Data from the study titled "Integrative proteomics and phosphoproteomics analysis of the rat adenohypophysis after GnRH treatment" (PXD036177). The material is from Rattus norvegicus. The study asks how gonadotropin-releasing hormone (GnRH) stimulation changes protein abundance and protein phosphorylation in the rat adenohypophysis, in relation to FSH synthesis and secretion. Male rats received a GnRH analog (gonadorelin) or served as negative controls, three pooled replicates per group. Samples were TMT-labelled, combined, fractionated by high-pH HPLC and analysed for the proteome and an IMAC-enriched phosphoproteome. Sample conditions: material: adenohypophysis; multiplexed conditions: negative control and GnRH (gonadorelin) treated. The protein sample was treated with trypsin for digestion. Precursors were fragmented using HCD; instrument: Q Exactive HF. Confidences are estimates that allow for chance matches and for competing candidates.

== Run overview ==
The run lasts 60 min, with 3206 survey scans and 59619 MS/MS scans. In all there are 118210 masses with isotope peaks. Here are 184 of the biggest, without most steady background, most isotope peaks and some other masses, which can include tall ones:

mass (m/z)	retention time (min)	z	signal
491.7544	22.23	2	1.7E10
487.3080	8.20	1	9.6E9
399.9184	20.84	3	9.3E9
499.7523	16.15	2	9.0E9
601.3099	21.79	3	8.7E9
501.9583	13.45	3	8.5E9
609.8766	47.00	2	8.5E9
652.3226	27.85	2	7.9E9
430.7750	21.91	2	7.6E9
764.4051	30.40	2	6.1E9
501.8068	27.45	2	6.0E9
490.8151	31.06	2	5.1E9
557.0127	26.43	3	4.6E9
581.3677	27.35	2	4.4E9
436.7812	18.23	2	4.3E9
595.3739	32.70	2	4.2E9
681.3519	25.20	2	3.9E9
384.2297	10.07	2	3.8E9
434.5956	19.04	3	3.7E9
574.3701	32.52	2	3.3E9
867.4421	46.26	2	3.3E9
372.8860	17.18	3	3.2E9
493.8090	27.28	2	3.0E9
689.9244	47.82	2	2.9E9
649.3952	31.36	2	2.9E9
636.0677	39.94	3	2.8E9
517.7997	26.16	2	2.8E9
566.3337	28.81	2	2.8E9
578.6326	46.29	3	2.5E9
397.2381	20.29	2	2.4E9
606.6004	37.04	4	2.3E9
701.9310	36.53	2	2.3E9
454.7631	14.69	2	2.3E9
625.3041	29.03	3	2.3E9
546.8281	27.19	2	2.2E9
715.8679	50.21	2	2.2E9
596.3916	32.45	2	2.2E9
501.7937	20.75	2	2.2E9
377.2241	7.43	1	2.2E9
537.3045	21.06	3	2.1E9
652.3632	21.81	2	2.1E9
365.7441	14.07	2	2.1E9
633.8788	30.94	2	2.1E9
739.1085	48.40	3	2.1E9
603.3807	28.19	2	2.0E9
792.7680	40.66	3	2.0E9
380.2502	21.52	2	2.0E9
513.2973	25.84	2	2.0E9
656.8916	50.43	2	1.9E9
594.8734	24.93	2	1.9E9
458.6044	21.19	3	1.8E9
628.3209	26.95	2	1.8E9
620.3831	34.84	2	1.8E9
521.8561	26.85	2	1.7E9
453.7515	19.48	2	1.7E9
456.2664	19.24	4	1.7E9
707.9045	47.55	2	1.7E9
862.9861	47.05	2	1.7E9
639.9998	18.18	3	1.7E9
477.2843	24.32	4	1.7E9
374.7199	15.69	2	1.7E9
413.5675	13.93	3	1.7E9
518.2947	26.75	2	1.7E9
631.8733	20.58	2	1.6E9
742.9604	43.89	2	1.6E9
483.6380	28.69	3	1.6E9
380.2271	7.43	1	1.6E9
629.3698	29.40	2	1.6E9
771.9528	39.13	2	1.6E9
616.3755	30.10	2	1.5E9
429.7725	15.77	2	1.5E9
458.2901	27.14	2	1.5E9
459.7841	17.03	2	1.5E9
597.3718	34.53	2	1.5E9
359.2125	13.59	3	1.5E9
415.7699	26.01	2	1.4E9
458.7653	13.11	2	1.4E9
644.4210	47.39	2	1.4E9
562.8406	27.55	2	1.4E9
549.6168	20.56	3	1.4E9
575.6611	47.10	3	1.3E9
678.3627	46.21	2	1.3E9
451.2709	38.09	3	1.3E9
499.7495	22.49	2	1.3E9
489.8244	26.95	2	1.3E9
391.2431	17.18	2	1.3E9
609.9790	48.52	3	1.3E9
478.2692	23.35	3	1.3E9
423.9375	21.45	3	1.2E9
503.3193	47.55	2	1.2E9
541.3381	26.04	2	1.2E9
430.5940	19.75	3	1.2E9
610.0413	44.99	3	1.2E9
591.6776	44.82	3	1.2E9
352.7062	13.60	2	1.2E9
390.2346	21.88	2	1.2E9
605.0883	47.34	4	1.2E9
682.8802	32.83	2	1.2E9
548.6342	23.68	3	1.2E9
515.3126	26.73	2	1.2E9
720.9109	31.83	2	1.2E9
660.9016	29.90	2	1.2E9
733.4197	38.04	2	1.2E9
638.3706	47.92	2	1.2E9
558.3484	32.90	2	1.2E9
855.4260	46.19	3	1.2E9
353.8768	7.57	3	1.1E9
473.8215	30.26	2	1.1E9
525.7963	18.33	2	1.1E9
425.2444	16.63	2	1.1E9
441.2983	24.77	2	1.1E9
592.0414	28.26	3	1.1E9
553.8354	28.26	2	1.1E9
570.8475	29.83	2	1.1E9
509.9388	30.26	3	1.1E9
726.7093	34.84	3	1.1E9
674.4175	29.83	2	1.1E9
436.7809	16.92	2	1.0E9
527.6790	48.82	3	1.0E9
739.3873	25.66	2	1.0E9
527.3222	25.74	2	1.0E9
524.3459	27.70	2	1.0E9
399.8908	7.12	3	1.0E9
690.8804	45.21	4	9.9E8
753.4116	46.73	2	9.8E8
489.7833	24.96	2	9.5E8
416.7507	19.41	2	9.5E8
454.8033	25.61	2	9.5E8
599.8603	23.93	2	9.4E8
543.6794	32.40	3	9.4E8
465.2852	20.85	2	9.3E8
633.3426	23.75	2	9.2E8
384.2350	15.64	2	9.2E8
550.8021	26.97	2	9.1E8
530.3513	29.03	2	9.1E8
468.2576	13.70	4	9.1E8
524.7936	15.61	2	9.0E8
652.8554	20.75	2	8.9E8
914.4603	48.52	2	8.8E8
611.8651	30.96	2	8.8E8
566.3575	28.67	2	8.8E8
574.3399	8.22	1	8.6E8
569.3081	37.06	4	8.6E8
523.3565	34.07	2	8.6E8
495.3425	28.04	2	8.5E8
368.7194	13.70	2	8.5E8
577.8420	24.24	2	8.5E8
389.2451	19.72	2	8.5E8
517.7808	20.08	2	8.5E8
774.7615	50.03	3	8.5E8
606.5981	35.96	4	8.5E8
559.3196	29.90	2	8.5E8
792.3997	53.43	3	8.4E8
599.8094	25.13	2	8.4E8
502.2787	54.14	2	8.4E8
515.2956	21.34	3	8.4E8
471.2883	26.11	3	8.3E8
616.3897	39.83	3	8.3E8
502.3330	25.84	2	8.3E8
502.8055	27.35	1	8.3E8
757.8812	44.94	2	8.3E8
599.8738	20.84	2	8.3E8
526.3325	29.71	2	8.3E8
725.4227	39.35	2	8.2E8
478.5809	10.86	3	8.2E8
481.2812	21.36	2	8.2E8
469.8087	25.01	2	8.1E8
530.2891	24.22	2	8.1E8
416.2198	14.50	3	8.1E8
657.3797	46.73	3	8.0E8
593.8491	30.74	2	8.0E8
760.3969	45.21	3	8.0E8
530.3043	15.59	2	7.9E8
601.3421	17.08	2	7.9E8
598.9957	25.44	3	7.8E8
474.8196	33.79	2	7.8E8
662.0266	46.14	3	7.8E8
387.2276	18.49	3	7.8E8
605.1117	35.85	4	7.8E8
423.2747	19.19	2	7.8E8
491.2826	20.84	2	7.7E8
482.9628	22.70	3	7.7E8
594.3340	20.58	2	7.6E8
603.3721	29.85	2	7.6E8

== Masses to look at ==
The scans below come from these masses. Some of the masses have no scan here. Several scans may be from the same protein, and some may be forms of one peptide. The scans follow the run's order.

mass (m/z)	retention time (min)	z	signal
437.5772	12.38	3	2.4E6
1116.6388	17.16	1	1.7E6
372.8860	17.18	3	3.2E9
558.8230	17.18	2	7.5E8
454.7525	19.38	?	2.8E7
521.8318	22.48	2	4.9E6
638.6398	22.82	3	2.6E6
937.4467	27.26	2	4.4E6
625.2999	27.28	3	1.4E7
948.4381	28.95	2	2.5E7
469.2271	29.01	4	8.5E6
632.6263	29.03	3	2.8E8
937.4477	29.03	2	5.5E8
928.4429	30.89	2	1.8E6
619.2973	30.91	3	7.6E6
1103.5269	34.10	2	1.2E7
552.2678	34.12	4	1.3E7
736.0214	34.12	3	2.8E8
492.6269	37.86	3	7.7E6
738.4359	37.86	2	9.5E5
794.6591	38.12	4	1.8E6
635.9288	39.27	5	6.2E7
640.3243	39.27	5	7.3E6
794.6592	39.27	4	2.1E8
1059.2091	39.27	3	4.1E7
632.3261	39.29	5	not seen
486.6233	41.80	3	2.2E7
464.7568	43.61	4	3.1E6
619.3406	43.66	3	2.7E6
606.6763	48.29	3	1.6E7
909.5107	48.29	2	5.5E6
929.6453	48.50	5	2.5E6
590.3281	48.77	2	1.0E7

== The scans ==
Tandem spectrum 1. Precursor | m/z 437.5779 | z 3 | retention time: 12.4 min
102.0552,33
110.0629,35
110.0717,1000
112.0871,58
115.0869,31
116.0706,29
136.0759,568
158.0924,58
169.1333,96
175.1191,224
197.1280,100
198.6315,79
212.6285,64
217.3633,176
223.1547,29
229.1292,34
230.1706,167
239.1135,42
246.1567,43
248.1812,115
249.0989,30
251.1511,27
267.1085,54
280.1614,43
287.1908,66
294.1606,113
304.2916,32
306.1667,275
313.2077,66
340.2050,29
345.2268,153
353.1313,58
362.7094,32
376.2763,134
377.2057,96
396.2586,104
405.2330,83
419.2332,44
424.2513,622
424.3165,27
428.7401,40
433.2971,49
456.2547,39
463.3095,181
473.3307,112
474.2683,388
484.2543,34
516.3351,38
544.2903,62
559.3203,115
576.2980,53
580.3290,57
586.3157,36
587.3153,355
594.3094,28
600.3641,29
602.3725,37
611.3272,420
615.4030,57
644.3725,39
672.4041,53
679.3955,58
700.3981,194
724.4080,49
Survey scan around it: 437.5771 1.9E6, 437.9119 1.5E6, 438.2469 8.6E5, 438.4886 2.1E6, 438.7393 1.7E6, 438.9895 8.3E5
Peaks accounted for: 175.12 (y1), 246.16 (y2), 345.23 (y3), 474.27 (y4), 611.33 (y5), 306.17 (y5^2), 724.41 (y6), 362.71 (y6^2), 287.19 (b1), 424.25 (b2), 212.63 (b2^2), 587.32 (b3), 294.16 (b3^2), 700.40 (b4), 419.23 (b5^2), 158.09 (y1-NH3), 229.13 (y2-NH3), 456.25 (y4-H2O), 396.26 (a2), 559.32 (a3), 672.40 (a4), 223.15 (internal LH-CO), 239.11 (internal HE-CO), 249.10 (internal HE-H2O), 251.15 (internal LH), 267.11 (internal HE), 102.06 (imm(E)), 110.07 (imm(H)), 112.09 (imm(R-NH3)), 136.08 (imm(Y)), 230.17 (whole tag)
Likeliest peptide: (tmt)-GHYLHEVAR
Conf.: very high

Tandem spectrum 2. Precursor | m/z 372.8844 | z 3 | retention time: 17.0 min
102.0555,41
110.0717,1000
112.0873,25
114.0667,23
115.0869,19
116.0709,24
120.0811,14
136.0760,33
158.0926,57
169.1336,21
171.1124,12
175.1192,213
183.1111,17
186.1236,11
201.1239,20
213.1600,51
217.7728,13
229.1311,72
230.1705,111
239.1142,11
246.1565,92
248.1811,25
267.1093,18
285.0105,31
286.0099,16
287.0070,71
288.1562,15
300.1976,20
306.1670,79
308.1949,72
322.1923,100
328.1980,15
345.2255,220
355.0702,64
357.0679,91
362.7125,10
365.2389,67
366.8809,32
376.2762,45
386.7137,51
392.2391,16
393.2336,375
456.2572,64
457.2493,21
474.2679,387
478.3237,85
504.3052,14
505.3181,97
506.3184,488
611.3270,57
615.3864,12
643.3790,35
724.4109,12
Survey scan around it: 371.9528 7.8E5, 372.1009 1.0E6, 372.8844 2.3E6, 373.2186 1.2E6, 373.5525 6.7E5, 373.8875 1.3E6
Compared with scan 1, the neutral mass is about 194.08 Da lighter. The peaks in common include that scan's y1, y2, y3, y4, y5, y5^2, y6 and y6^2. Shifted by that mass, divided by the ion's charge: scan 1's b3 to 393.23 (b1 here), b4 to 506.32 (b2 here), b5^2 to 322.19 (b3^2 here).
Peaks accounted for: 175.12 (y1), 246.16 (y2), 345.23 (y3), 474.27 (y4), 611.33 (y5), 306.17 (y5^2), 724.41 (y6), 362.71 (y6^2), 393.23 (b1), 506.32 (b2), 643.38 (b3), 322.19 (b3^2), 386.71 (b4^2), 158.09 (y1-NH3), 229.13 (y2-NH3), 328.20 (y3-NH3), 456.26 (y4-H2O), 365.24 (a1), 478.32 (a2), 615.39 (a3), 366.88 (parent-H2O^3), 171.11 (internal VA), 239.11 (internal HE-CO), 267.11 (internal HE), 102.06 (imm(E)), 110.07 (imm(H)), 112.09 (imm(R-NH3)), 136.08 (imm(Y)), 230.17 (whole tag)
Likeliest peptide: (tmt)-YLHEVAR
Conf.: very high

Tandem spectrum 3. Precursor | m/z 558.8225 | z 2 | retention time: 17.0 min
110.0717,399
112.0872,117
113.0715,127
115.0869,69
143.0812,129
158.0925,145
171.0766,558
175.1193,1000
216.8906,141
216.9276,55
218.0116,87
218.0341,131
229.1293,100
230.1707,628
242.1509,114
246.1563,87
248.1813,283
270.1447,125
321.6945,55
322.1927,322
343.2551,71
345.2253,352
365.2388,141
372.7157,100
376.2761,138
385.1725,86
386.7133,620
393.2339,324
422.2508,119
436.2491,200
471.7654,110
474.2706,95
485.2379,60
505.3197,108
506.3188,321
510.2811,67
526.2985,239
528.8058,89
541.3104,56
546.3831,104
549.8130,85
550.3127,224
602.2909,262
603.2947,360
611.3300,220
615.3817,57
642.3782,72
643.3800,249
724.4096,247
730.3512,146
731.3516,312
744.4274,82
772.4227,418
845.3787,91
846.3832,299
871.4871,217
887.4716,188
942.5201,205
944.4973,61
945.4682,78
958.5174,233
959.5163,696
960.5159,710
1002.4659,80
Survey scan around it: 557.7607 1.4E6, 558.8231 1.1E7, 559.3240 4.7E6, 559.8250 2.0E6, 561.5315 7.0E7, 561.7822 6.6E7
Same neutral mass as scan 2, at another charge and at about the same time. Shared peaks include scan 2's b3, b4^2, y1, y2, y3, y4, y5 and y6.
Peaks accounted for: 175.12 (y1), 246.16 (y2), 345.23 (y3), 474.27 (y4), 611.33 (y5), 724.41 (y6), 393.23 (b1), 506.32 (b2), 643.38 (b3), 772.42 (b4), 386.71 (b4^2), 871.49 (b5), 436.25 (b5^2), 942.52 (b6), 471.77 (b6^2), 158.09 (y1-NH3), 229.13 (y2-NH3), 365.24 (a1), 615.38 (a3), 744.43 (a4), 549.81 (parent-H2O^2), 550.31 (parent-NH3^2), 110.07 (imm(H)), 112.09 (imm(R-NH3)), 230.17 (whole tag)
Likeliest peptide: (tmt)-YLHEVAR
Conf.: very high

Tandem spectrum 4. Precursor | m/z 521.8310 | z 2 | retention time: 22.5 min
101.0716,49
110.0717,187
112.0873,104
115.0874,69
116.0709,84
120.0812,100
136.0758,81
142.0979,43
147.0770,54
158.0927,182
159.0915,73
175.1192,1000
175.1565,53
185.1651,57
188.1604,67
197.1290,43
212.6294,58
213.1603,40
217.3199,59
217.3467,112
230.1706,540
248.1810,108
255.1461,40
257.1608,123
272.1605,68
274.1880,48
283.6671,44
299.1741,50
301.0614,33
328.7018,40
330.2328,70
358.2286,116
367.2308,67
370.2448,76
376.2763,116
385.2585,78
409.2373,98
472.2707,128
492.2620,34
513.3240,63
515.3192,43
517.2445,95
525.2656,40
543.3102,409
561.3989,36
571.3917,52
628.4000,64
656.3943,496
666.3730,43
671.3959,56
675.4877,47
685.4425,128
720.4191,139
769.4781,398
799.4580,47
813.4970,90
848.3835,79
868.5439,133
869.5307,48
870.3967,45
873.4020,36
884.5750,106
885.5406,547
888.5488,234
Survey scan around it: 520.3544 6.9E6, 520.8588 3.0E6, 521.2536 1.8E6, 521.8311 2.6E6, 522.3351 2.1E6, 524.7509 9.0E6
Peaks accounted for: 175.12 (y1), 274.19 (y2), 571.39 (y5), 685.44 (y6), 358.23 (b1), 472.27 (b2), 543.31 (b3), 656.39 (b4), 769.48 (b5), 868.54 (b6), 158.09 (y1-NH3), 257.16 (y2-NH3), 370.24 (y3-NH3), 330.23 (a1), 515.32 (a3), 628.40 (a4), 513.32 (parent-NH3^2), 185.17 (internal LV-CO), 213.16 (internal LV), 299.17 (internal NAI), 101.07 (imm(Q)), 112.09 (imm(R-NH3)), 230.17 (whole tag)
Likeliest peptide: (tmt)-QNAILVR
Conf.: moderate
Other contenders: (tmt)-QNALLVR, very low; (tmt)-QNALIVR, very low
Mass alone cannot separate the I and L versions.

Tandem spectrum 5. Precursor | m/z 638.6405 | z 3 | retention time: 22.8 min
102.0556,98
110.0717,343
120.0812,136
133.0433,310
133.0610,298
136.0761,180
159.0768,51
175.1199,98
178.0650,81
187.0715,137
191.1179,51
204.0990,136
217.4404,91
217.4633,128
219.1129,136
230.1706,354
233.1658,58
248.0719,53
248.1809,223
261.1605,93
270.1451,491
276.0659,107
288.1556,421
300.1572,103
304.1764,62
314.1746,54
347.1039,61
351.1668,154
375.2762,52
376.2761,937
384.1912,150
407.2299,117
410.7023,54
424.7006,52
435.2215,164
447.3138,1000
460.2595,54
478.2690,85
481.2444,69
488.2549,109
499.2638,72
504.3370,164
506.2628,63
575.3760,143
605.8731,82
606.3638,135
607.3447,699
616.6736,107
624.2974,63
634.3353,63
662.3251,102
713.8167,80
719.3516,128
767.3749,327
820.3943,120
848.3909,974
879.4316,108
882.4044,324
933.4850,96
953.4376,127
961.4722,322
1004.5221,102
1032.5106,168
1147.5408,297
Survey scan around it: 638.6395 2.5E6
Peaks accounted for: 376.28 (y1), 447.31 (y2), 607.34 (y3), 304.18 (y3^2), 767.37 (y4), 384.19 (y4^2), 882.40 (y5), 953.44 (y6), 499.26 (b4), 662.33 (b5), 719.35 (b6), 848.39 (b7), 424.70 (b7^2), 961.47 (b8), 481.24 (b8^2), 1032.51 (b9), 1147.54 (b10), 634.34 (a5), 820.39 (a7), 933.49 (a8), 1004.52 (a9), 159.08 (internal GE-CO), 187.07 (internal GE), 248.07 (internal DC(cam)-CO), 276.07 (internal DC(cam)), 300.16 (internal GEL), 347.10 (internal ADC(cam)), 102.06 (imm(E)), 133.04 (imm(C(cam))), 136.08 (imm(Y)), 230.17 (whole tag)
Likeliest peptide: LRDNYGELADC(cam)C(cam)AK(tmt)
Conf.: very high

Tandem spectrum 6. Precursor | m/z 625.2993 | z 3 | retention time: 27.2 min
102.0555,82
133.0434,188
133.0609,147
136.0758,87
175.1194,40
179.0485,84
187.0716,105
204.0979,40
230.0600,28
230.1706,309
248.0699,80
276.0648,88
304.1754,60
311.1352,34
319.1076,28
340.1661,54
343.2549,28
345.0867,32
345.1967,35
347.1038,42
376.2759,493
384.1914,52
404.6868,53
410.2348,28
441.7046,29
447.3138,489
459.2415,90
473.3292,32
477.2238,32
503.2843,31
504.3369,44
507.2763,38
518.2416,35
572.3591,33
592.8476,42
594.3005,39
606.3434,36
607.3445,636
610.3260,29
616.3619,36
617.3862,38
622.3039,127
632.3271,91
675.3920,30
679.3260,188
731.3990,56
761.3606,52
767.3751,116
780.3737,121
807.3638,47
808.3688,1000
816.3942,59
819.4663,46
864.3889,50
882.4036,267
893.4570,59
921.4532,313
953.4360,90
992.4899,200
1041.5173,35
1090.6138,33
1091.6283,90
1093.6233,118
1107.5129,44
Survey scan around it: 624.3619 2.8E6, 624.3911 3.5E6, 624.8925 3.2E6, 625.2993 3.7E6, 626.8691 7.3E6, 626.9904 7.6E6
Compared with scan 5, this peptide measures about 40.02 Da lighter. Recurring here: scan 5's y1, y2, y3, y3^2, y4, y4^2, y5 and y6. Shifted by that mass: that scan's b4 to 459.24 (b2 here), b5 to 622.30 (b3 here), b6 to 679.33 (b4 here), b7 to 808.37 (b5 here), b8 to 921.45 (b6 here).
Peaks accounted for: 376.28 (y1), 447.31 (y2), 607.34 (y3), 304.18 (y3^2), 767.38 (y4), 384.19 (y4^2), 882.40 (y5), 441.70 (y5^2), 953.44 (y6), 477.22 (y6^2), 345.20 (b1), 459.24 (b2), 622.30 (b3), 679.33 (b4), 808.37 (b5), 921.45 (b6), 992.49 (b7), 1107.51 (b8), 864.39 (y5-H2O), 780.37 (a5), 893.46 (a6), 187.07 (internal GE), 248.07 (internal DC(cam)-CO), 276.06 (internal DC(cam)), 347.10 (internal ADC(cam)), 102.06 (imm(E)), 133.04 (imm(C(cam))), 136.08 (imm(Y)), 230.17 (whole tag)
Likeliest peptide: (tmt)-DNYGELADC(cam)C(cam)AK(tmt)
Conf.: very high

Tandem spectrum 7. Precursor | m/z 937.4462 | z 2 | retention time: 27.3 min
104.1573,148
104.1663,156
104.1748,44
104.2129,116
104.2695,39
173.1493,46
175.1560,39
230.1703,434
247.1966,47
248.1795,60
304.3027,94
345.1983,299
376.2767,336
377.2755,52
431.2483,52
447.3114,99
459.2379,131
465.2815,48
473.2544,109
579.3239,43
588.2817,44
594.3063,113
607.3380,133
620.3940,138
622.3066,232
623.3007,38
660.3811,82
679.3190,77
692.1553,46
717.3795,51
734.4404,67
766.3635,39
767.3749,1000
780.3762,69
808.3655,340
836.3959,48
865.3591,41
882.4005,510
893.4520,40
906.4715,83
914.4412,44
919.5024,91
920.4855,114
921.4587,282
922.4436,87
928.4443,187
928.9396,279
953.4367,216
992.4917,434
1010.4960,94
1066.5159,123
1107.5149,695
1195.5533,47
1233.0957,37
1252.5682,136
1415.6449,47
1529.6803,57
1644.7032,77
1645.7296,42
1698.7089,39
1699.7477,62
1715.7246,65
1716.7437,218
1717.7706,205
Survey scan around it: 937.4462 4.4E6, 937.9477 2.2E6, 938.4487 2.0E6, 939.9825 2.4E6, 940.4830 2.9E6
The same neutral mass as scan 6, at another charge and at about the same time. The peaks in common include scan 6's b7, b8, y1, y2, y3, y4, y5 and y6.
Peaks accounted for: 376.28 (y1), 447.31 (y2), 607.34 (y3), 767.37 (y4), 882.40 (y5), 953.44 (y6), 1066.52 (y7), 1195.55 (y8), 1252.57 (y9), 1415.64 (y10), 1529.68 (y11), 345.20 (b1), 459.24 (b2), 622.31 (b3), 679.32 (b4), 808.37 (b5), 921.46 (b6), 992.49 (b7), 1107.51 (b8), 865.36 (y5-NH3), 431.25 (a2), 594.31 (a3), 780.38 (a5), 893.45 (a6), 928.44 (parent-H2O^2), 928.94 (parent-NH3^2), 230.17 (whole tag)
Likeliest peptide: (tmt)-DNYGELADC(cam)C(cam)AK(tmt)
Conf.: very high

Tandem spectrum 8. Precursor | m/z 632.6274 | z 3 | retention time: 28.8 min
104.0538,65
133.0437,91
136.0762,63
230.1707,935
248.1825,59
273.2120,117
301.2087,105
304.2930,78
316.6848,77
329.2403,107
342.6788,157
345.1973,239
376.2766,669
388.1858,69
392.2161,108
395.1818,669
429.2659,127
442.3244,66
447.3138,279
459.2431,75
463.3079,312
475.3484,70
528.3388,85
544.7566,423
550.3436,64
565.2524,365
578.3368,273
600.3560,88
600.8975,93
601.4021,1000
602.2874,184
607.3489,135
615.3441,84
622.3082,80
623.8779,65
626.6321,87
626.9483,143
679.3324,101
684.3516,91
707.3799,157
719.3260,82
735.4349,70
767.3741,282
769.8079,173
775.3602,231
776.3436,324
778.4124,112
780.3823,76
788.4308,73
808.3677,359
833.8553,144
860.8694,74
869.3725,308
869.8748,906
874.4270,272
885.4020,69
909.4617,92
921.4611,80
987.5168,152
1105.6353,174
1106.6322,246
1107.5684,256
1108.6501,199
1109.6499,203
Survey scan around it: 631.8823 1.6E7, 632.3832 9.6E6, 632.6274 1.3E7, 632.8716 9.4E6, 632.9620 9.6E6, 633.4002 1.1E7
Compared with scan 7, the neutral mass is about 21.98 Da heavier. Shared peaks include scan 7's b3, b4, b5, b6, y1, y2, y3 and y4.
Peaks accounted for: 376.28 (y1), 447.31 (y2), 607.35 (y3), 767.37 (y4), 544.76 (y7^2), 719.33 (y10^2), 776.34 (y11^2), 345.20 (b1), 459.24 (b2), 622.31 (b3), 679.33 (b4), 808.37 (b5), 921.46 (b6), 626.63 (parent-H2O^3), 626.95 (parent-NH3^3), 133.04 (imm(C(cam))), 136.08 (imm(Y)), 230.17 (whole tag)
Likeliest peptide: (tmt)-DNYGELADC(cam)C(cam)AK(tmt), carrying a sodium ion in place of a proton (+21.982 Da) at an undetermined site
Conf.: high

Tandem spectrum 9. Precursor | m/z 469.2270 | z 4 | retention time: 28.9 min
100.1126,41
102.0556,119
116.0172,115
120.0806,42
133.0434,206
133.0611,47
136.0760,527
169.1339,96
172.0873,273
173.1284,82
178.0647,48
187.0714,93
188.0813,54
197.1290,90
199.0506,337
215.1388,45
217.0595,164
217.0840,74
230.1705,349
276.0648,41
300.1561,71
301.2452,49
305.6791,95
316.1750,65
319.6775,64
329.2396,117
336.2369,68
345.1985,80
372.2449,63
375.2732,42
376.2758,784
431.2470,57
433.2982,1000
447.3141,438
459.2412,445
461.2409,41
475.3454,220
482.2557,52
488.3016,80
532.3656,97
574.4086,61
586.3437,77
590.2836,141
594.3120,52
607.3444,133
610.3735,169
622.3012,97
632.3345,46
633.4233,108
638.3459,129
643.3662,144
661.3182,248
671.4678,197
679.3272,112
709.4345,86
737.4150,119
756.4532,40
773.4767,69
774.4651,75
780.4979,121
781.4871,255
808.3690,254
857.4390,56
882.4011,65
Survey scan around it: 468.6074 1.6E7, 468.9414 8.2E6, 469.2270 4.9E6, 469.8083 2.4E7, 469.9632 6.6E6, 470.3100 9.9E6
The same neutral mass as scan 7, at another charge, but 2 min later. Recurring here: that scan's b2, b3, b4, b5, y1, y2, y3 and y5.
Peaks accounted for: 376.28 (y1), 447.31 (y2), 607.34 (y3), 882.40 (y5), 345.20 (b1), 459.24 (b2), 622.30 (b3), 679.33 (b4), 808.37 (b5), 661.32 (b4-H2O), 431.25 (a2), 594.31 (a3), 300.16 (internal GEL), 102.06 (imm(E)), 133.04 (imm(C(cam))), 136.08 (imm(Y)), 230.17 (whole tag)
Likeliest peptide: (tmt)-DNYGELADC(cam)C(cam)AK(tmt)
Conf.: very high

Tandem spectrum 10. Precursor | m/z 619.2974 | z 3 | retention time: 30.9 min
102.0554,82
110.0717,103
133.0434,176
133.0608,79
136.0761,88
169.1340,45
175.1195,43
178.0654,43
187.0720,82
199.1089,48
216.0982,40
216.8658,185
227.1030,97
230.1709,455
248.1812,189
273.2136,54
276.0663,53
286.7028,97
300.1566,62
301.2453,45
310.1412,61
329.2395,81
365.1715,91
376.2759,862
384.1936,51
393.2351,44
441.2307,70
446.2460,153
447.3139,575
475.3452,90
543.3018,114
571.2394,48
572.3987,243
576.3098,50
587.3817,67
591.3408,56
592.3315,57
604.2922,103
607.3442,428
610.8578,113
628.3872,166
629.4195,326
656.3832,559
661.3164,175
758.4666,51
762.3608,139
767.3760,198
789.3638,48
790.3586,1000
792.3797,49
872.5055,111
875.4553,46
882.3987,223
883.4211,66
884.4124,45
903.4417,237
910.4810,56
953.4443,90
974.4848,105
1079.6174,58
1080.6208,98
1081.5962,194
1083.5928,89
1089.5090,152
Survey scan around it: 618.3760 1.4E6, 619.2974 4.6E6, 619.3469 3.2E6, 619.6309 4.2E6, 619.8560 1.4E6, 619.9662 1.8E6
Against scan 6, this peptide measures about 18.01 Da lighter. Recurring here: that scan's y1, y2, y3, y4, y4^2, y5 and y6. Shifted by that mass: that scan's b2 to 441.23, b3 to 604.29, b4 to 661.32, b5 to 790.36, b6 to 903.44.
Peaks accounted for: 376.28 (y1), 447.31 (y2), 607.34 (y3), 767.38 (y4), 384.19 (y4^2), 882.40 (y5), 953.44 (y6), 441.23 (b2), 604.29 (b3), 661.32 (b4), 790.36 (b5), 903.44 (b6), 974.48 (b7), 1089.51 (b8), 762.36 (a5), 187.07 (internal GE), 276.07 (internal DC(cam)), 300.16 (internal GEL), 102.06 (imm(E)), 133.04 (imm(C(cam))), 136.08 (imm(Y)), 230.17 (whole tag)
Likeliest peptide: (tmt)-D(-h2o)NYGELADC(cam)C(cam)AK(tmt)
Conf.: high

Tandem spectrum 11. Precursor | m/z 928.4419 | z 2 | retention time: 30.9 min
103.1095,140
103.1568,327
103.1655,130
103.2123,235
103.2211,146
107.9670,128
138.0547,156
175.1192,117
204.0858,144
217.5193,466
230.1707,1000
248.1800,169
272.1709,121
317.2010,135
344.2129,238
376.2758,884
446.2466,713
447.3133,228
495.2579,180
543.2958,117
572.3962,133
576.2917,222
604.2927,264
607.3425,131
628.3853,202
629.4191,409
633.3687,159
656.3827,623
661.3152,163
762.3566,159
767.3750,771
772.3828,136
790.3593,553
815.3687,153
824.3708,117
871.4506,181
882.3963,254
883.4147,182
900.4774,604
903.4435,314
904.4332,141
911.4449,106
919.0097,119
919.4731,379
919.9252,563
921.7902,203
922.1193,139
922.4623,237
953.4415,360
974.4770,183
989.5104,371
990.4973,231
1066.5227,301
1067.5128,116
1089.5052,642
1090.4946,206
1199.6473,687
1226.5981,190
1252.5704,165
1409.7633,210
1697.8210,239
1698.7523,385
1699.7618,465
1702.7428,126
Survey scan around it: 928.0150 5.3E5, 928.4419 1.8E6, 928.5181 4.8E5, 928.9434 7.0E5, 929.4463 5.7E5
Same neutral mass as scan 10, in a different charge state and at about the same time. Recurring here: that scan's b7, b8, y1, y2, y3, y4, y5 and y6.
Peaks accounted for: 376.28 (y1), 447.31 (y2), 607.34 (y3), 767.38 (y4), 882.40 (y5), 953.44 (y6), 1066.52 (y7), 604.29 (b3), 661.32 (b4), 790.36 (b5), 903.44 (b6), 974.48 (b7), 1089.51 (b8), 919.93 (parent-NH3^2), 230.17 (whole tag)
Likeliest peptide: (tmt)-D(-h2o)NYGELADC(cam)C(cam)AK(tmt)
Conf.: high

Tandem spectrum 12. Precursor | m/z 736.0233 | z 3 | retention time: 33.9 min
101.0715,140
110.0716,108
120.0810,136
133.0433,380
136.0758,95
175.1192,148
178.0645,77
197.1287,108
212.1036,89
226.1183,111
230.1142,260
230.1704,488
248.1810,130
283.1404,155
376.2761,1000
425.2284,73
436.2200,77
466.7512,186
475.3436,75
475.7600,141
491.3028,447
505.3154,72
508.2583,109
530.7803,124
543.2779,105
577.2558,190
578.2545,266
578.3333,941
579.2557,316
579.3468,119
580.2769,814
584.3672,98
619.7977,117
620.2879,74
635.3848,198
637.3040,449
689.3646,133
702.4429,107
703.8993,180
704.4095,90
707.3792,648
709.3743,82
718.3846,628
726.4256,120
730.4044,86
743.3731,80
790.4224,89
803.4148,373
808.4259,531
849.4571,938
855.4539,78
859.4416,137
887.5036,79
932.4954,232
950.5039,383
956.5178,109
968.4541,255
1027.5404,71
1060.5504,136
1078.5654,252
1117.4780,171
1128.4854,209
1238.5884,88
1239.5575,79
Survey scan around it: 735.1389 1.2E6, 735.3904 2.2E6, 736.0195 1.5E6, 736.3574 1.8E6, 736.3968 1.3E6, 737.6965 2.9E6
Peaks accounted for: 376.28 (y1), 491.30 (y2), 578.33 (y3), 707.38 (y4), 808.43 (y5), 968.45 (y6), 1128.49 (y7), 508.26 (b2), 637.30 (b3), 849.46 (b5), 950.50 (b6), 1078.57 (b7), 1238.59 (b8), 689.36 (y4-H2O), 790.42 (y5-H2O), 932.50 (b6-H2O), 1060.55 (b7-H2O), 212.10 (internal TQ-H2O), 230.11 (internal TQ), 101.07 (imm(Q)), 133.04 (imm(C(cam))), 136.08 (imm(Y)), 230.17 (whole tag)
Likeliest peptide: (tmt)-YN(deam)EVLTQC(cam)C(cam)TESDK(tmt)
Conf.: very high

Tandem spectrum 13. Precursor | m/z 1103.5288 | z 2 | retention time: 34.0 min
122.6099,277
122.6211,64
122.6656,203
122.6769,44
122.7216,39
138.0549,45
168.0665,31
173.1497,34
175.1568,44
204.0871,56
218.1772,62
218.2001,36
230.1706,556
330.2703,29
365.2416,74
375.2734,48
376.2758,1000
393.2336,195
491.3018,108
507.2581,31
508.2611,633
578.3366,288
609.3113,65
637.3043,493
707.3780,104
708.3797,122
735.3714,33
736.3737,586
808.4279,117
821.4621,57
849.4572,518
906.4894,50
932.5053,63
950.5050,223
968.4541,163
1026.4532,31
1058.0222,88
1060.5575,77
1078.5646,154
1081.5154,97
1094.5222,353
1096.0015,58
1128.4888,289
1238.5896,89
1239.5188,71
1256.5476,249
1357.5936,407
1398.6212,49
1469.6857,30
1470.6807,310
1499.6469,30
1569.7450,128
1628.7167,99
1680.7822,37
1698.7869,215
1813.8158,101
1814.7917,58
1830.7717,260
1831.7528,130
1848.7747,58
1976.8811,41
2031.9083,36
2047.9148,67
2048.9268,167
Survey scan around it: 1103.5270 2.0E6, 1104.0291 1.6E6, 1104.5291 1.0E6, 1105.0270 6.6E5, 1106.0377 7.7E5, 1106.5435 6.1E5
Same neutral mass as scan 12, in a different charge state and at about the same time. The peaks in common include scan 12's b8, y1, y2, y3, y4, y5, y6 and y7.
Peaks accounted for: 376.28 (y1), 491.30 (y2), 578.34 (y3), 707.38 (y4), 808.43 (y5), 968.45 (y6), 1128.49 (y7), 1256.55 (y8), 1357.59 (y9), 1470.68 (y10), 1569.75 (y11), 1698.79 (y12), 1813.82 (y13), 393.23 (b1), 508.26 (b2), 637.30 (b3), 736.37 (b4), 849.46 (b5), 950.51 (b6), 1078.56 (b7), 1238.59 (b8), 1398.62 (b9), 1628.72 (b11), 1830.77 (b13), 1239.52 (y8-NH3), 1680.78 (y12-H2O), 1060.56 (b7-H2O), 365.24 (a1), 609.31 (a3), 708.38 (a4), 821.46 (a5), 1094.52 (parent-H2O^2), 230.17 (whole tag)
Likeliest peptide: (tmt)-YN(deam)EVLTQC(cam)C(cam)TESDK(tmt)
Conf.: very high

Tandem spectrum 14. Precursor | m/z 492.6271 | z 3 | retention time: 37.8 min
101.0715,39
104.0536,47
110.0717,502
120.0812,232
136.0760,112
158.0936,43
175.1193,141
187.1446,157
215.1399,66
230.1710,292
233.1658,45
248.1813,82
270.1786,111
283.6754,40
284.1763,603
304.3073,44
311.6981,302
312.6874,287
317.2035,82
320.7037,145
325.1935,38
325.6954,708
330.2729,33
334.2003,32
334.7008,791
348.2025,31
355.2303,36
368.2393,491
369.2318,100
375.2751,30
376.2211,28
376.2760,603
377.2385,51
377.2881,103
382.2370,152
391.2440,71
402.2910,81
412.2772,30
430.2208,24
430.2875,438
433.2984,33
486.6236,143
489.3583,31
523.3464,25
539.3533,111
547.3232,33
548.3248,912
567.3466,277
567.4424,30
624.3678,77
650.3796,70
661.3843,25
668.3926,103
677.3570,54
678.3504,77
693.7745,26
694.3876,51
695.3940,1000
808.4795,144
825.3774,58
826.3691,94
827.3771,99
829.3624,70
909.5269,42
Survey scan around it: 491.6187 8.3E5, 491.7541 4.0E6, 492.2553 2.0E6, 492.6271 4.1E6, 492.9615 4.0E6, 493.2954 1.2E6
Peaks accounted for: 376.28 (y1), 548.32 (y3), 695.39 (y4), 348.20 (y4^2), 808.48 (y5), 909.53 (y6), 317.20 (b1), 430.29 (b2), 567.35 (b3), 284.18 (b3^2), 668.39 (b4), 334.70 (b4^2), 391.24 (b5^2), 412.28 (b2-H2O), 650.38 (b4-H2O), 325.70 (b4-H2O^2), 382.24 (b5-H2O^2), 402.29 (a2), 539.35 (a3), 486.62 (parent-H2O^3), 187.14 (internal TL-CO), 215.14 (internal TL), 110.07 (imm(H)), 120.08 (imm(F)), 230.17 (whole tag)
Likeliest peptide: (tmt)-SIHTLFGDK(tmt)
Conf.: high
Other contenders: (tmt)-SLHTLFGDK(tmt), very low
Mass alone cannot separate the I and L versions.

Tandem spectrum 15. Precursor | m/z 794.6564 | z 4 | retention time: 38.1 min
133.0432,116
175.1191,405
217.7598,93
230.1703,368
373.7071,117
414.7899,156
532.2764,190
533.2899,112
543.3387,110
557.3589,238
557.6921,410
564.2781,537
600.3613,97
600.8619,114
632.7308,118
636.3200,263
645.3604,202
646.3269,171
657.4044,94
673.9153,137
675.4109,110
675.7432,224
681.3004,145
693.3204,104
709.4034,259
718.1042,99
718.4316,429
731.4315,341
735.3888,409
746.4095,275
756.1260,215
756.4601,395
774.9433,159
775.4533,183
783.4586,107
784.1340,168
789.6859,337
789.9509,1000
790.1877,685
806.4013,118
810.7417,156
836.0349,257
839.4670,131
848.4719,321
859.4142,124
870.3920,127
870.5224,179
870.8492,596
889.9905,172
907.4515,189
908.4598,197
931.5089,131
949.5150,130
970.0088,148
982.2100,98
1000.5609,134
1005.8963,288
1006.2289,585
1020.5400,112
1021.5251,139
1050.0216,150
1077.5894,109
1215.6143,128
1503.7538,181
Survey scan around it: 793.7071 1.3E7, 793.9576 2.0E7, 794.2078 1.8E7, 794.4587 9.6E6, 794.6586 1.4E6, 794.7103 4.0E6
Peaks accounted for: 673.92 (y8^2), 731.43 (y9^2), 774.94 (y10^2), 839.47 (y11^2), 889.99 (y12^2), 970.01 (y13^2), 1050.02 (y14^2), 636.32 (b3), 735.39 (b4), 848.47 (b5), 949.52 (b6), 931.51 (b6-H2O), 133.04 (imm(C(cam))), 230.17 (whole tag)
Likeliest peptide: (tmt)-YNEVLTQC(cam)C(cam)TESDK(tmt)AAC(cam)LTPK(tmt)
Conf.: very high
Another precursor seems to contribute: (tmt)-K(tmt)LQQENLK(tmt)PQEQLTLEPYER, charge 4, m/z 793.71; its peaks: 175.12 (y1), 564.28 (y4), 693.32 (y5), 806.40 (y6), 907.45 (y7), 1020.54 (y8)

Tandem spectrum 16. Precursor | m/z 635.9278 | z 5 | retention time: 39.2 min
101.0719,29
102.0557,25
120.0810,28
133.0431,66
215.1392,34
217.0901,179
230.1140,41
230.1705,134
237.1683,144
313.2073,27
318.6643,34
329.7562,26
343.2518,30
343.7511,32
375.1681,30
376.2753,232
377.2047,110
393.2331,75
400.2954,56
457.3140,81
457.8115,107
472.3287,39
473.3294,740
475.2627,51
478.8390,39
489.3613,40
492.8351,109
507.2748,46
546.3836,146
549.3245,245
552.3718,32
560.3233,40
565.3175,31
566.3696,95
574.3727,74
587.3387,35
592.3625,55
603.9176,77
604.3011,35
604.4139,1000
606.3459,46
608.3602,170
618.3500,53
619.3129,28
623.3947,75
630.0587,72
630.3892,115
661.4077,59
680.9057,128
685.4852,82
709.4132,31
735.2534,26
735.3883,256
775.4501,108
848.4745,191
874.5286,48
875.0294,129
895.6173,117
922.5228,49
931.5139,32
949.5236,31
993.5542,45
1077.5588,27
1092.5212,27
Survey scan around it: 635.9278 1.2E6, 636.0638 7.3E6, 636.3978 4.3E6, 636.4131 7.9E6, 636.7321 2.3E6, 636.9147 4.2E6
The same neutral mass as scan 15, at another charge. Recurring here: that scan's b4, b5 and b6.
Peaks accounted for: 376.28 (y1), 473.33 (y2), 237.17 (y2^2), 574.37 (y3), 393.23 (b1), 507.27 (b2), 735.39 (b4), 848.47 (b5), 949.52 (b6), 931.51 (b6-H2O), 375.17 (internal C(cam)LT), 560.32 (internal SDK(tmt)), 101.07 (imm(Q)), 102.06 (imm(E)), 133.04 (imm(C(cam))), 230.17 (whole tag)
Likeliest peptide: (tmt)-YNEVLTQC(cam)C(cam)TESDK(tmt)AAC(cam)LTPK(tmt)
Conf.: high
Another precursor seems to contribute: (tmt)-K(tmt)VINAFNDGLK(tmt), charge 3, m/z 636.06; its peaks: 489.36 (y2), 546.38 (y3), 661.41 (y4), 775.45 (y5), 922.52 (y6), 993.55 (y7)

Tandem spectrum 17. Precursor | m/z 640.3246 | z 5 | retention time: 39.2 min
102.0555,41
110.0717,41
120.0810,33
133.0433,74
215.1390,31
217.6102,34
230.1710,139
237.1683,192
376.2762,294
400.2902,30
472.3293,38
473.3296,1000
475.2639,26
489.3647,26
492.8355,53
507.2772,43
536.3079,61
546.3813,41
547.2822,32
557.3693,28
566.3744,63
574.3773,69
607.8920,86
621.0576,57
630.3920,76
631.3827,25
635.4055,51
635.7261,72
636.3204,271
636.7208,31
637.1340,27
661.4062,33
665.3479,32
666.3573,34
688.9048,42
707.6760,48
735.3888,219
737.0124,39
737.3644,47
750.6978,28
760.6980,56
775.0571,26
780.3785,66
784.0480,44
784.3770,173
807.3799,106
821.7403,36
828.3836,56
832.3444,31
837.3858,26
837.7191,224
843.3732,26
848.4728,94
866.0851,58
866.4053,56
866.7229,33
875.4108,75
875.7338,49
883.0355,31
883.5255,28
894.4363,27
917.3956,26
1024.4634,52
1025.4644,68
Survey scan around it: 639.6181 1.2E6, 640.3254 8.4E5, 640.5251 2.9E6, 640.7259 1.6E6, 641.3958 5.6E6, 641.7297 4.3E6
Peaks accounted for: 376.28 (y1), 473.33 (y2), 237.17 (y2^2), 574.38 (y3), 707.68 (y14^3), 784.05 (y16^3), 821.74 (y17^3), 507.28 (b2), 636.32 (b3), 735.39 (b4), 848.47 (b5), 636.72 (parent-H2O^5), 215.14 (internal LT), 102.06 (imm(E)), 133.04 (imm(C(cam))), 230.17 (whole tag)
Likeliest peptide: (tmt)-YNEVLTQC(cam)C(cam)TESDK(tmt)AAC(cam)LTPK(tmt) and a sodium ion in place of a proton (+21.982 Da), position not fixed by the fragments
Conf.: low

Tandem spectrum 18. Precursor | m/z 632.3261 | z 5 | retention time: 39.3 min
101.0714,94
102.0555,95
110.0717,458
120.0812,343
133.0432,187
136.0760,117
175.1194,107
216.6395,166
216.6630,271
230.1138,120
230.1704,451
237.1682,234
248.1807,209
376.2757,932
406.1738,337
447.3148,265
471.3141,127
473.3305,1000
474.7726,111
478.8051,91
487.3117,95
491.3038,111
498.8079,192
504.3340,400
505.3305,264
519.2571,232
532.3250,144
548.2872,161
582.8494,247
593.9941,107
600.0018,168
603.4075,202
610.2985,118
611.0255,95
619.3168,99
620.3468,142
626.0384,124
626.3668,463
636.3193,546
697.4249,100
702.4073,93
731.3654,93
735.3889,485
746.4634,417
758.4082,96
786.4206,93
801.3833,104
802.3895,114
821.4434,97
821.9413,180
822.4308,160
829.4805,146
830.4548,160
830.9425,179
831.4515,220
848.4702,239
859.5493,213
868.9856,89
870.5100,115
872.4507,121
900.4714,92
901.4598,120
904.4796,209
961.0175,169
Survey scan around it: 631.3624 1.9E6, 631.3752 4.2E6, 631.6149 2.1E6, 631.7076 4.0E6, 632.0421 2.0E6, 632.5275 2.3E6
Peaks accounted for: 376.28 (y1), 473.33 (y2), 237.17 (y2^2), 829.48 (y5), 830.45 (y11^2), 636.32 (b3), 735.39 (b4), 848.47 (b5), 821.94 (y11-NH3^2), 831.45 (b5-NH3), 101.07 (imm(Q)), 102.06 (imm(E)), 133.04 (imm(C(cam))), 136.08 (imm(Y)), 230.17 (whole tag)
Likeliest peptide: (tmt)-YNEVLTQC(cam)C(cam)TESDK(tmt)AAC(cam)LT(-h2o)PK(tmt)
Conf.: very low

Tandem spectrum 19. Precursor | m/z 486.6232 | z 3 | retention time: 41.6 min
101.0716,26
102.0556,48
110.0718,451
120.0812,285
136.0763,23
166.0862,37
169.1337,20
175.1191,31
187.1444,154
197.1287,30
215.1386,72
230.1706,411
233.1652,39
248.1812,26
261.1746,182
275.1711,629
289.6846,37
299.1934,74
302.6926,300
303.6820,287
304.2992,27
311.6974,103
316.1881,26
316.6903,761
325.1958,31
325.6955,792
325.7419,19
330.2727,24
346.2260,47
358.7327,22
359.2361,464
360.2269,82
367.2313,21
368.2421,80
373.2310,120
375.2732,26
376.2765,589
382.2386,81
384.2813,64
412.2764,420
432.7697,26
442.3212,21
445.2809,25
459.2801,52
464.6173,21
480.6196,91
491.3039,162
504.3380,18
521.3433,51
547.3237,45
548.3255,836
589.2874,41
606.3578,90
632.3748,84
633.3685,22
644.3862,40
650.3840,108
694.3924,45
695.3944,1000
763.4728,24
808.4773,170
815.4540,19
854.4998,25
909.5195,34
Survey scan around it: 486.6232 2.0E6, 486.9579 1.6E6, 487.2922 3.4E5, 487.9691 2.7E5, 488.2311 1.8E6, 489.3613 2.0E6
Compared with scan 14, the neutral mass is about 18.01 Da lighter. Recurring here: scan 14's y1, y3, y4, y5 and y6. Moved by the same mass, divided by the ion's charge: scan 14's b1 to 299.19, b2 to 412.28, b3^2 to 275.17, b4 to 650.38, b4^2 to 325.70.
Peaks accounted for: 376.28 (y1), 491.30 (y2), 548.33 (y3), 695.39 (y4), 808.48 (y5), 909.52 (y6), 299.19 (b1), 412.28 (b2), 275.17 (b3^2), 650.38 (b4), 325.70 (b4^2), 763.47 (b5), 382.24 (b5^2), 632.37 (b4-H2O), 316.69 (b4-H2O^2), 373.23 (b5-H2O^2), 384.28 (a2), 521.34 (a3), 480.62 (parent-H2O^3), 187.14 (internal TL-CO), 197.13 (internal TL-H2O), 215.14 (internal TL), 110.07 (imm(H)), 120.08 (imm(F)), 230.17 (whole tag)
Likeliest peptide: (tmt)-S(-h2o)IHTLFGDK(tmt)
Conf.: moderate
Other contenders: (tmt)-S(-h2o)LHTLFGDK(tmt), very low
Mass alone cannot separate the I and L versions.

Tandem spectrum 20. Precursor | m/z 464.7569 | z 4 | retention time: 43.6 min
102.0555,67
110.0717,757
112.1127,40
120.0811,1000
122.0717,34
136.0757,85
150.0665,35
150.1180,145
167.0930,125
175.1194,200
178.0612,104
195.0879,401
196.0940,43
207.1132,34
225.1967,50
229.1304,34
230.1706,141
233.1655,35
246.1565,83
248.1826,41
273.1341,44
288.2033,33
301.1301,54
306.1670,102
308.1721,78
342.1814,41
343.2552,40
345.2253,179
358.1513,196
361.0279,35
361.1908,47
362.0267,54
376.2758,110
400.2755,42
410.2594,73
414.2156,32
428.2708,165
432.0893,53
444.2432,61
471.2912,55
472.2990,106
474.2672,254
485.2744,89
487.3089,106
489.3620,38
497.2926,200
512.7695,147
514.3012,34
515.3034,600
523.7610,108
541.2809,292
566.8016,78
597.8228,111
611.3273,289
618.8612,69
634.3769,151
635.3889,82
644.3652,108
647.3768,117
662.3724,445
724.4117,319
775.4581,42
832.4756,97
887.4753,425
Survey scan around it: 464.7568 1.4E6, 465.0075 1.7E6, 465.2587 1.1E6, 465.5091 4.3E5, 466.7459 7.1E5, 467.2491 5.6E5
Relative to scan 1, this peptide measures about 545.29 Da heavier. Shared peaks include scan 1's y1, y2, y3, y4, y5, y5^2 and y6. Moved by the same mass, divided by the ion's charge: scan 1's b1 to 832.48 (b6 here), b2^2 to 485.27 (b7^2 here), b3^2 to 566.80 (b8^2 here).
Peaks accounted for: 175.12 (y1), 246.16 (y2), 345.23 (y3), 474.27 (y4), 611.33 (y5), 306.17 (y5^2), 724.41 (y6), 887.48 (y7), 444.24 (y7^2), 512.77 (y8^2), 342.18 (y8^3), 541.28 (y9^2), 361.19 (y9^3), 597.82 (y10^2), 428.27 (b2), 515.30 (b3), 662.37 (b4), 775.46 (b5), 832.48 (b6), 485.27 (b7^2), 566.80 (b8^2), 229.13 (y2-NH3), 410.26 (b2-H2O), 497.29 (b3-H2O), 644.37 (b4-H2O), 400.28 (a2), 487.31 (a3), 634.38 (a4), 167.09 (internal GH-CO), 195.09 (internal GH), 273.13 (internal HY-CO), 301.13 (internal HY), 308.17 (internal LGH), 358.15 (internal GHY), 414.22 (internal HYL), 102.06 (imm(E)), 110.07 (imm(H)), 120.08 (imm(F)), 136.08 (imm(Y)), 230.17 (whole tag)
Likeliest peptide: (tmt)-PTSFLGHYLHEVAR
Conf.: very high

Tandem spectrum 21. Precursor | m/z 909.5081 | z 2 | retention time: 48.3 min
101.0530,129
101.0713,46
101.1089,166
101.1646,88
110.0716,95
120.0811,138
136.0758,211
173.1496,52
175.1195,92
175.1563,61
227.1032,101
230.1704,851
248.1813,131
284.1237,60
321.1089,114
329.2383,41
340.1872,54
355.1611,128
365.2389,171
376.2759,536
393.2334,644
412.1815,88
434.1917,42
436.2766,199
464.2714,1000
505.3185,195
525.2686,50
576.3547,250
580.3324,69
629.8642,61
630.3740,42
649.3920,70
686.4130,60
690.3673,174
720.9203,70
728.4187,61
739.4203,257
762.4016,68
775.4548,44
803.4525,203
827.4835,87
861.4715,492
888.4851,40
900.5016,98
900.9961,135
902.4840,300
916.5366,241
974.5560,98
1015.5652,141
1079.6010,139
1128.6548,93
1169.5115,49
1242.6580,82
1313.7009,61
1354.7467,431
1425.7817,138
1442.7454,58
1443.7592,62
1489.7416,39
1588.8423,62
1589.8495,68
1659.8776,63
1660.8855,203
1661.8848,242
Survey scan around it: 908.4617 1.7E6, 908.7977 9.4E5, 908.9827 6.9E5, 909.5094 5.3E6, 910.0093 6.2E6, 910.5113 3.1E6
Peaks accounted for: 376.28 (y1), 505.32 (y2), 576.35 (y3), 739.42 (y4), 902.48 (y5), 1015.57 (y6), 1128.65 (y7), 1354.75 (y9), 1425.78 (y10), 393.23 (b1), 464.27 (b2), 690.37 (b4), 803.45 (b5), 916.54 (b6), 1079.60 (b7), 1242.66 (b8), 1313.70 (b9), 1442.75 (b10), 365.24 (a1), 436.28 (a2), 775.45 (a5), 900.50 (parent-H2O^2), 901.00 (parent-NH3^2), 227.10 (internal PE), 340.19 (internal PEL), 136.08 (imm(Y)), 230.17 (whole tag), 1443.76 (b10 iso1)
Likeliest peptide: (tmt)-YAPELLYYAEK(tmt)
Conf.: very high

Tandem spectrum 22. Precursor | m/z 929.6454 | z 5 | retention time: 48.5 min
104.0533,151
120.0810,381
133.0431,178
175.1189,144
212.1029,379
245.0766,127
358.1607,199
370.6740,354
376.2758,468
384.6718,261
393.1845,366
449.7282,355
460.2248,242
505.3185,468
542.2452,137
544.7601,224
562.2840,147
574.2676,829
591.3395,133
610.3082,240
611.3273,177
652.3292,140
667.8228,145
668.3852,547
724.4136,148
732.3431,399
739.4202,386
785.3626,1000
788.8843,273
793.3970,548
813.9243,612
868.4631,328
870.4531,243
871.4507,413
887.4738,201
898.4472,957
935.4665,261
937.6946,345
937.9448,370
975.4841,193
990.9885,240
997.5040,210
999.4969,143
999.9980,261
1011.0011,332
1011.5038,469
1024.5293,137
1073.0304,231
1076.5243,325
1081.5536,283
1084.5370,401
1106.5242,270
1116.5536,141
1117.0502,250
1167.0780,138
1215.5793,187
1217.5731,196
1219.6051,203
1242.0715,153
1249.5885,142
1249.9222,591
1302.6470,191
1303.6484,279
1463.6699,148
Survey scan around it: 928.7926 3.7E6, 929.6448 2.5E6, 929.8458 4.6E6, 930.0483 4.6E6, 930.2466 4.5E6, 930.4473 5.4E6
Against scan 20, this peptide measures about 2788.19 Da heavier. Shared peaks include scan 20's y1, y5, y6 and y7.
Peaks accounted for: 175.12 (y1), 611.33 (y5), 724.41 (y6), 887.47 (y7), 1024.53 (y8), 1081.55 (y9), 813.92 (y14^2), 935.47 (y16^2), 999.50 (y17^2), 1073.03 (y18^2), 1116.55 (y19^2), 1167.08 (y20^2), 1249.59 (y32^3), 460.22 (b2), 574.27 (b3), 785.36 (b5), 898.45 (b6), 975.48 (b15^2), 1011.00 (b16^2), 1076.52 (b17^2), 870.45 (y7-NH3), 990.99 (y17-NH3^2), 1242.07 (b20-NH3^2), 212.10 (internal NP), 104.05 (imm(M)), 120.08 (imm(F)), 133.04 (imm(C(cam))), 1000.00 (y17^2 iso1), 1011.50 (b16^2 iso1), 1117.05 (y19^2 iso1), 1249.92 (y32^3 iso1)
Likeliest peptide: (tmt)-DDNPNLPPFQRPEAEAMC(cam)TSFQENPTSFLGHYLHEVAR
Conf.: very high

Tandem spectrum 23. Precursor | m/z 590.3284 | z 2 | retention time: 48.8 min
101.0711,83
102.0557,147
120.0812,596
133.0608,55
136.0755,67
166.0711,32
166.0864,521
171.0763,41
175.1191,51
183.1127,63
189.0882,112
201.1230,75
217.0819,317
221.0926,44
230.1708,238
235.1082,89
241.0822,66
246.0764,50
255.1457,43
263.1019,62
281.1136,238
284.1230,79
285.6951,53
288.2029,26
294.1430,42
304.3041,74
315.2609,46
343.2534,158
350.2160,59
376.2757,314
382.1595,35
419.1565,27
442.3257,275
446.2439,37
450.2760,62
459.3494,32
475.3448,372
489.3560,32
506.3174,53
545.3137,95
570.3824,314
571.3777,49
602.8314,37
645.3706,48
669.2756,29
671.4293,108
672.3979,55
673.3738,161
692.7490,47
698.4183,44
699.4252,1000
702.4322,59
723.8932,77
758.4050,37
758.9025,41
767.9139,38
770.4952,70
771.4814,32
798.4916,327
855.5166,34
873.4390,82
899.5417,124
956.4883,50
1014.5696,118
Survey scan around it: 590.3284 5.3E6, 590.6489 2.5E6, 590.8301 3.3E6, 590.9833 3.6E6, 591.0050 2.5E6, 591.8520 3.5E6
Peaks accounted for: 166.09 (y1), 281.11 (y2), 382.16 (y3), 343.25 (b1), 442.33 (b2), 570.38 (b3), 699.43 (b4), 798.49 (b5), 899.54 (b6), 1014.57 (b7), 263.10 (y2-H2O), 315.26 (a1), 671.43 (a4), 770.50 (a5), 183.11 (internal VT-H2O), 189.09 (internal TD-CO), 201.12 (internal VT), 217.08 (internal TD), 101.07 (imm(Q)), 102.06 (imm(E)), 120.08 (imm(F)), 230.17 (whole tag)
Likeliest peptide: (tmt)-LVQEVTDF
Conf.: very high

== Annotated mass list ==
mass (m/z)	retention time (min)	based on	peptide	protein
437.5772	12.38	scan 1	(tmt)-GHYLHEVAR	Alb
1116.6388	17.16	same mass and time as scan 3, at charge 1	(tmt)-YLHEVAR	Alb (or a close relative)
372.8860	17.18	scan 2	(tmt)-YLHEVAR	Alb (or a close relative)
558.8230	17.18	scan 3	(tmt)-YLHEVAR	Alb (or a close relative)
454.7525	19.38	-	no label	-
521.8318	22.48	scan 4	(tmt)-QNAILVR (I or L uncertain)	a variant or close relative of Alb
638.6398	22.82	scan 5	LRDNYGELADC(cam)C(cam)AK(tmt)	Alb
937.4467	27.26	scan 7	(tmt)-DNYGELADC(cam)C(cam)AK(tmt)	Alb
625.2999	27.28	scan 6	(tmt)-DNYGELADC(cam)C(cam)AK(tmt)	Alb
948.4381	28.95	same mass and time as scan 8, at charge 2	(tmt)-DNYGELADC(cam)C(cam)AK(tmt) with a sodium ion in place of a proton (+21.982 Da); the site is not settled	Alb
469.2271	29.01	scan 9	(tmt)-DNYGELADC(cam)C(cam)AK(tmt)	Alb
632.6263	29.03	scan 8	(tmt)-DNYGELADC(cam)C(cam)AK(tmt) with a sodium ion in place of a proton (+21.982 Da); the site is not settled	Alb
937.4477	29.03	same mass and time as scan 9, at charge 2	(tmt)-DNYGELADC(cam)C(cam)AK(tmt)	Alb
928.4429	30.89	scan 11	(tmt)-D(-h2o)NYGELADC(cam)C(cam)AK(tmt)	Alb
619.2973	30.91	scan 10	(tmt)-D(-h2o)NYGELADC(cam)C(cam)AK(tmt)	Alb
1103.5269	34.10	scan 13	(tmt)-YN(deam)EVLTQC(cam)C(cam)TESDK(tmt)	Alb
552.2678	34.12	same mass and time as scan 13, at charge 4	(tmt)-YN(deam)EVLTQC(cam)C(cam)TESDK(tmt)	Alb
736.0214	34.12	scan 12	(tmt)-YN(deam)EVLTQC(cam)C(cam)TESDK(tmt)	Alb
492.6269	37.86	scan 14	(tmt)-SIHTLFGDK(tmt)	Alb
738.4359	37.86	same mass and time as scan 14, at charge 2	(tmt)-SIHTLFGDK(tmt)	Alb
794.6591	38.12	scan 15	(tmt)-YNEVLTQC(cam)C(cam)TESDK(tmt)AAC(cam)LTPK(tmt)	Alb
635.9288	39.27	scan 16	(tmt)-YNEVLTQC(cam)C(cam)TESDK(tmt)AAC(cam)LTPK(tmt)	Alb
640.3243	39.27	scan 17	(tmt)-YNEVLTQC(cam)C(cam)TESDK(tmt)AAC(cam)LTPK(tmt) and a sodium ion in place of a proton (+21.982 Da), position not fixed by the fragments (only a guess)	Alb, if the peptide is right
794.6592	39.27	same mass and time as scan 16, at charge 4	(tmt)-YNEVLTQC(cam)C(cam)TESDK(tmt)AAC(cam)LTPK(tmt)	Alb
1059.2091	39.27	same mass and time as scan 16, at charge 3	(tmt)-YNEVLTQC(cam)C(cam)TESDK(tmt)AAC(cam)LTPK(tmt)	Alb
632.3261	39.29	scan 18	(tmt)-YNEVLTQC(cam)C(cam)TESDK(tmt)AAC(cam)LT(-h2o)PK(tmt) (only a guess)	Alb, if the peptide is right
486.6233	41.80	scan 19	(tmt)-S(-h2o)IHTLFGDK(tmt) (I or L uncertain)	Alb
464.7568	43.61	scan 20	(tmt)-PTSFLGHYLHEVAR	Alb
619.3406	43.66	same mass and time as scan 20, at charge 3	(tmt)-PTSFLGHYLHEVAR	Alb
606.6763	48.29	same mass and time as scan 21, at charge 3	(tmt)-YAPELLYYAEK(tmt)	Alb
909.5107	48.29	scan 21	(tmt)-YAPELLYYAEK(tmt)	Alb
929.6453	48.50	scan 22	(tmt)-DDNPNLPPFQRPEAEAMC(cam)TSFQENPTSFLGHYLHEVAR	Alb
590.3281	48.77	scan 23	(tmt)-LVQEVTDF	Alb

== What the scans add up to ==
- Scans 1, 2, 3, 4, 5, 6, 7, 8, 9, 10, 11, 12, 13, 14, 15, 16, 19, 20, 21, 22 and 23: 12 peptides of Albumin (Alb, P02770) or of its close relatives. Scans 17 and 18 may belong here too.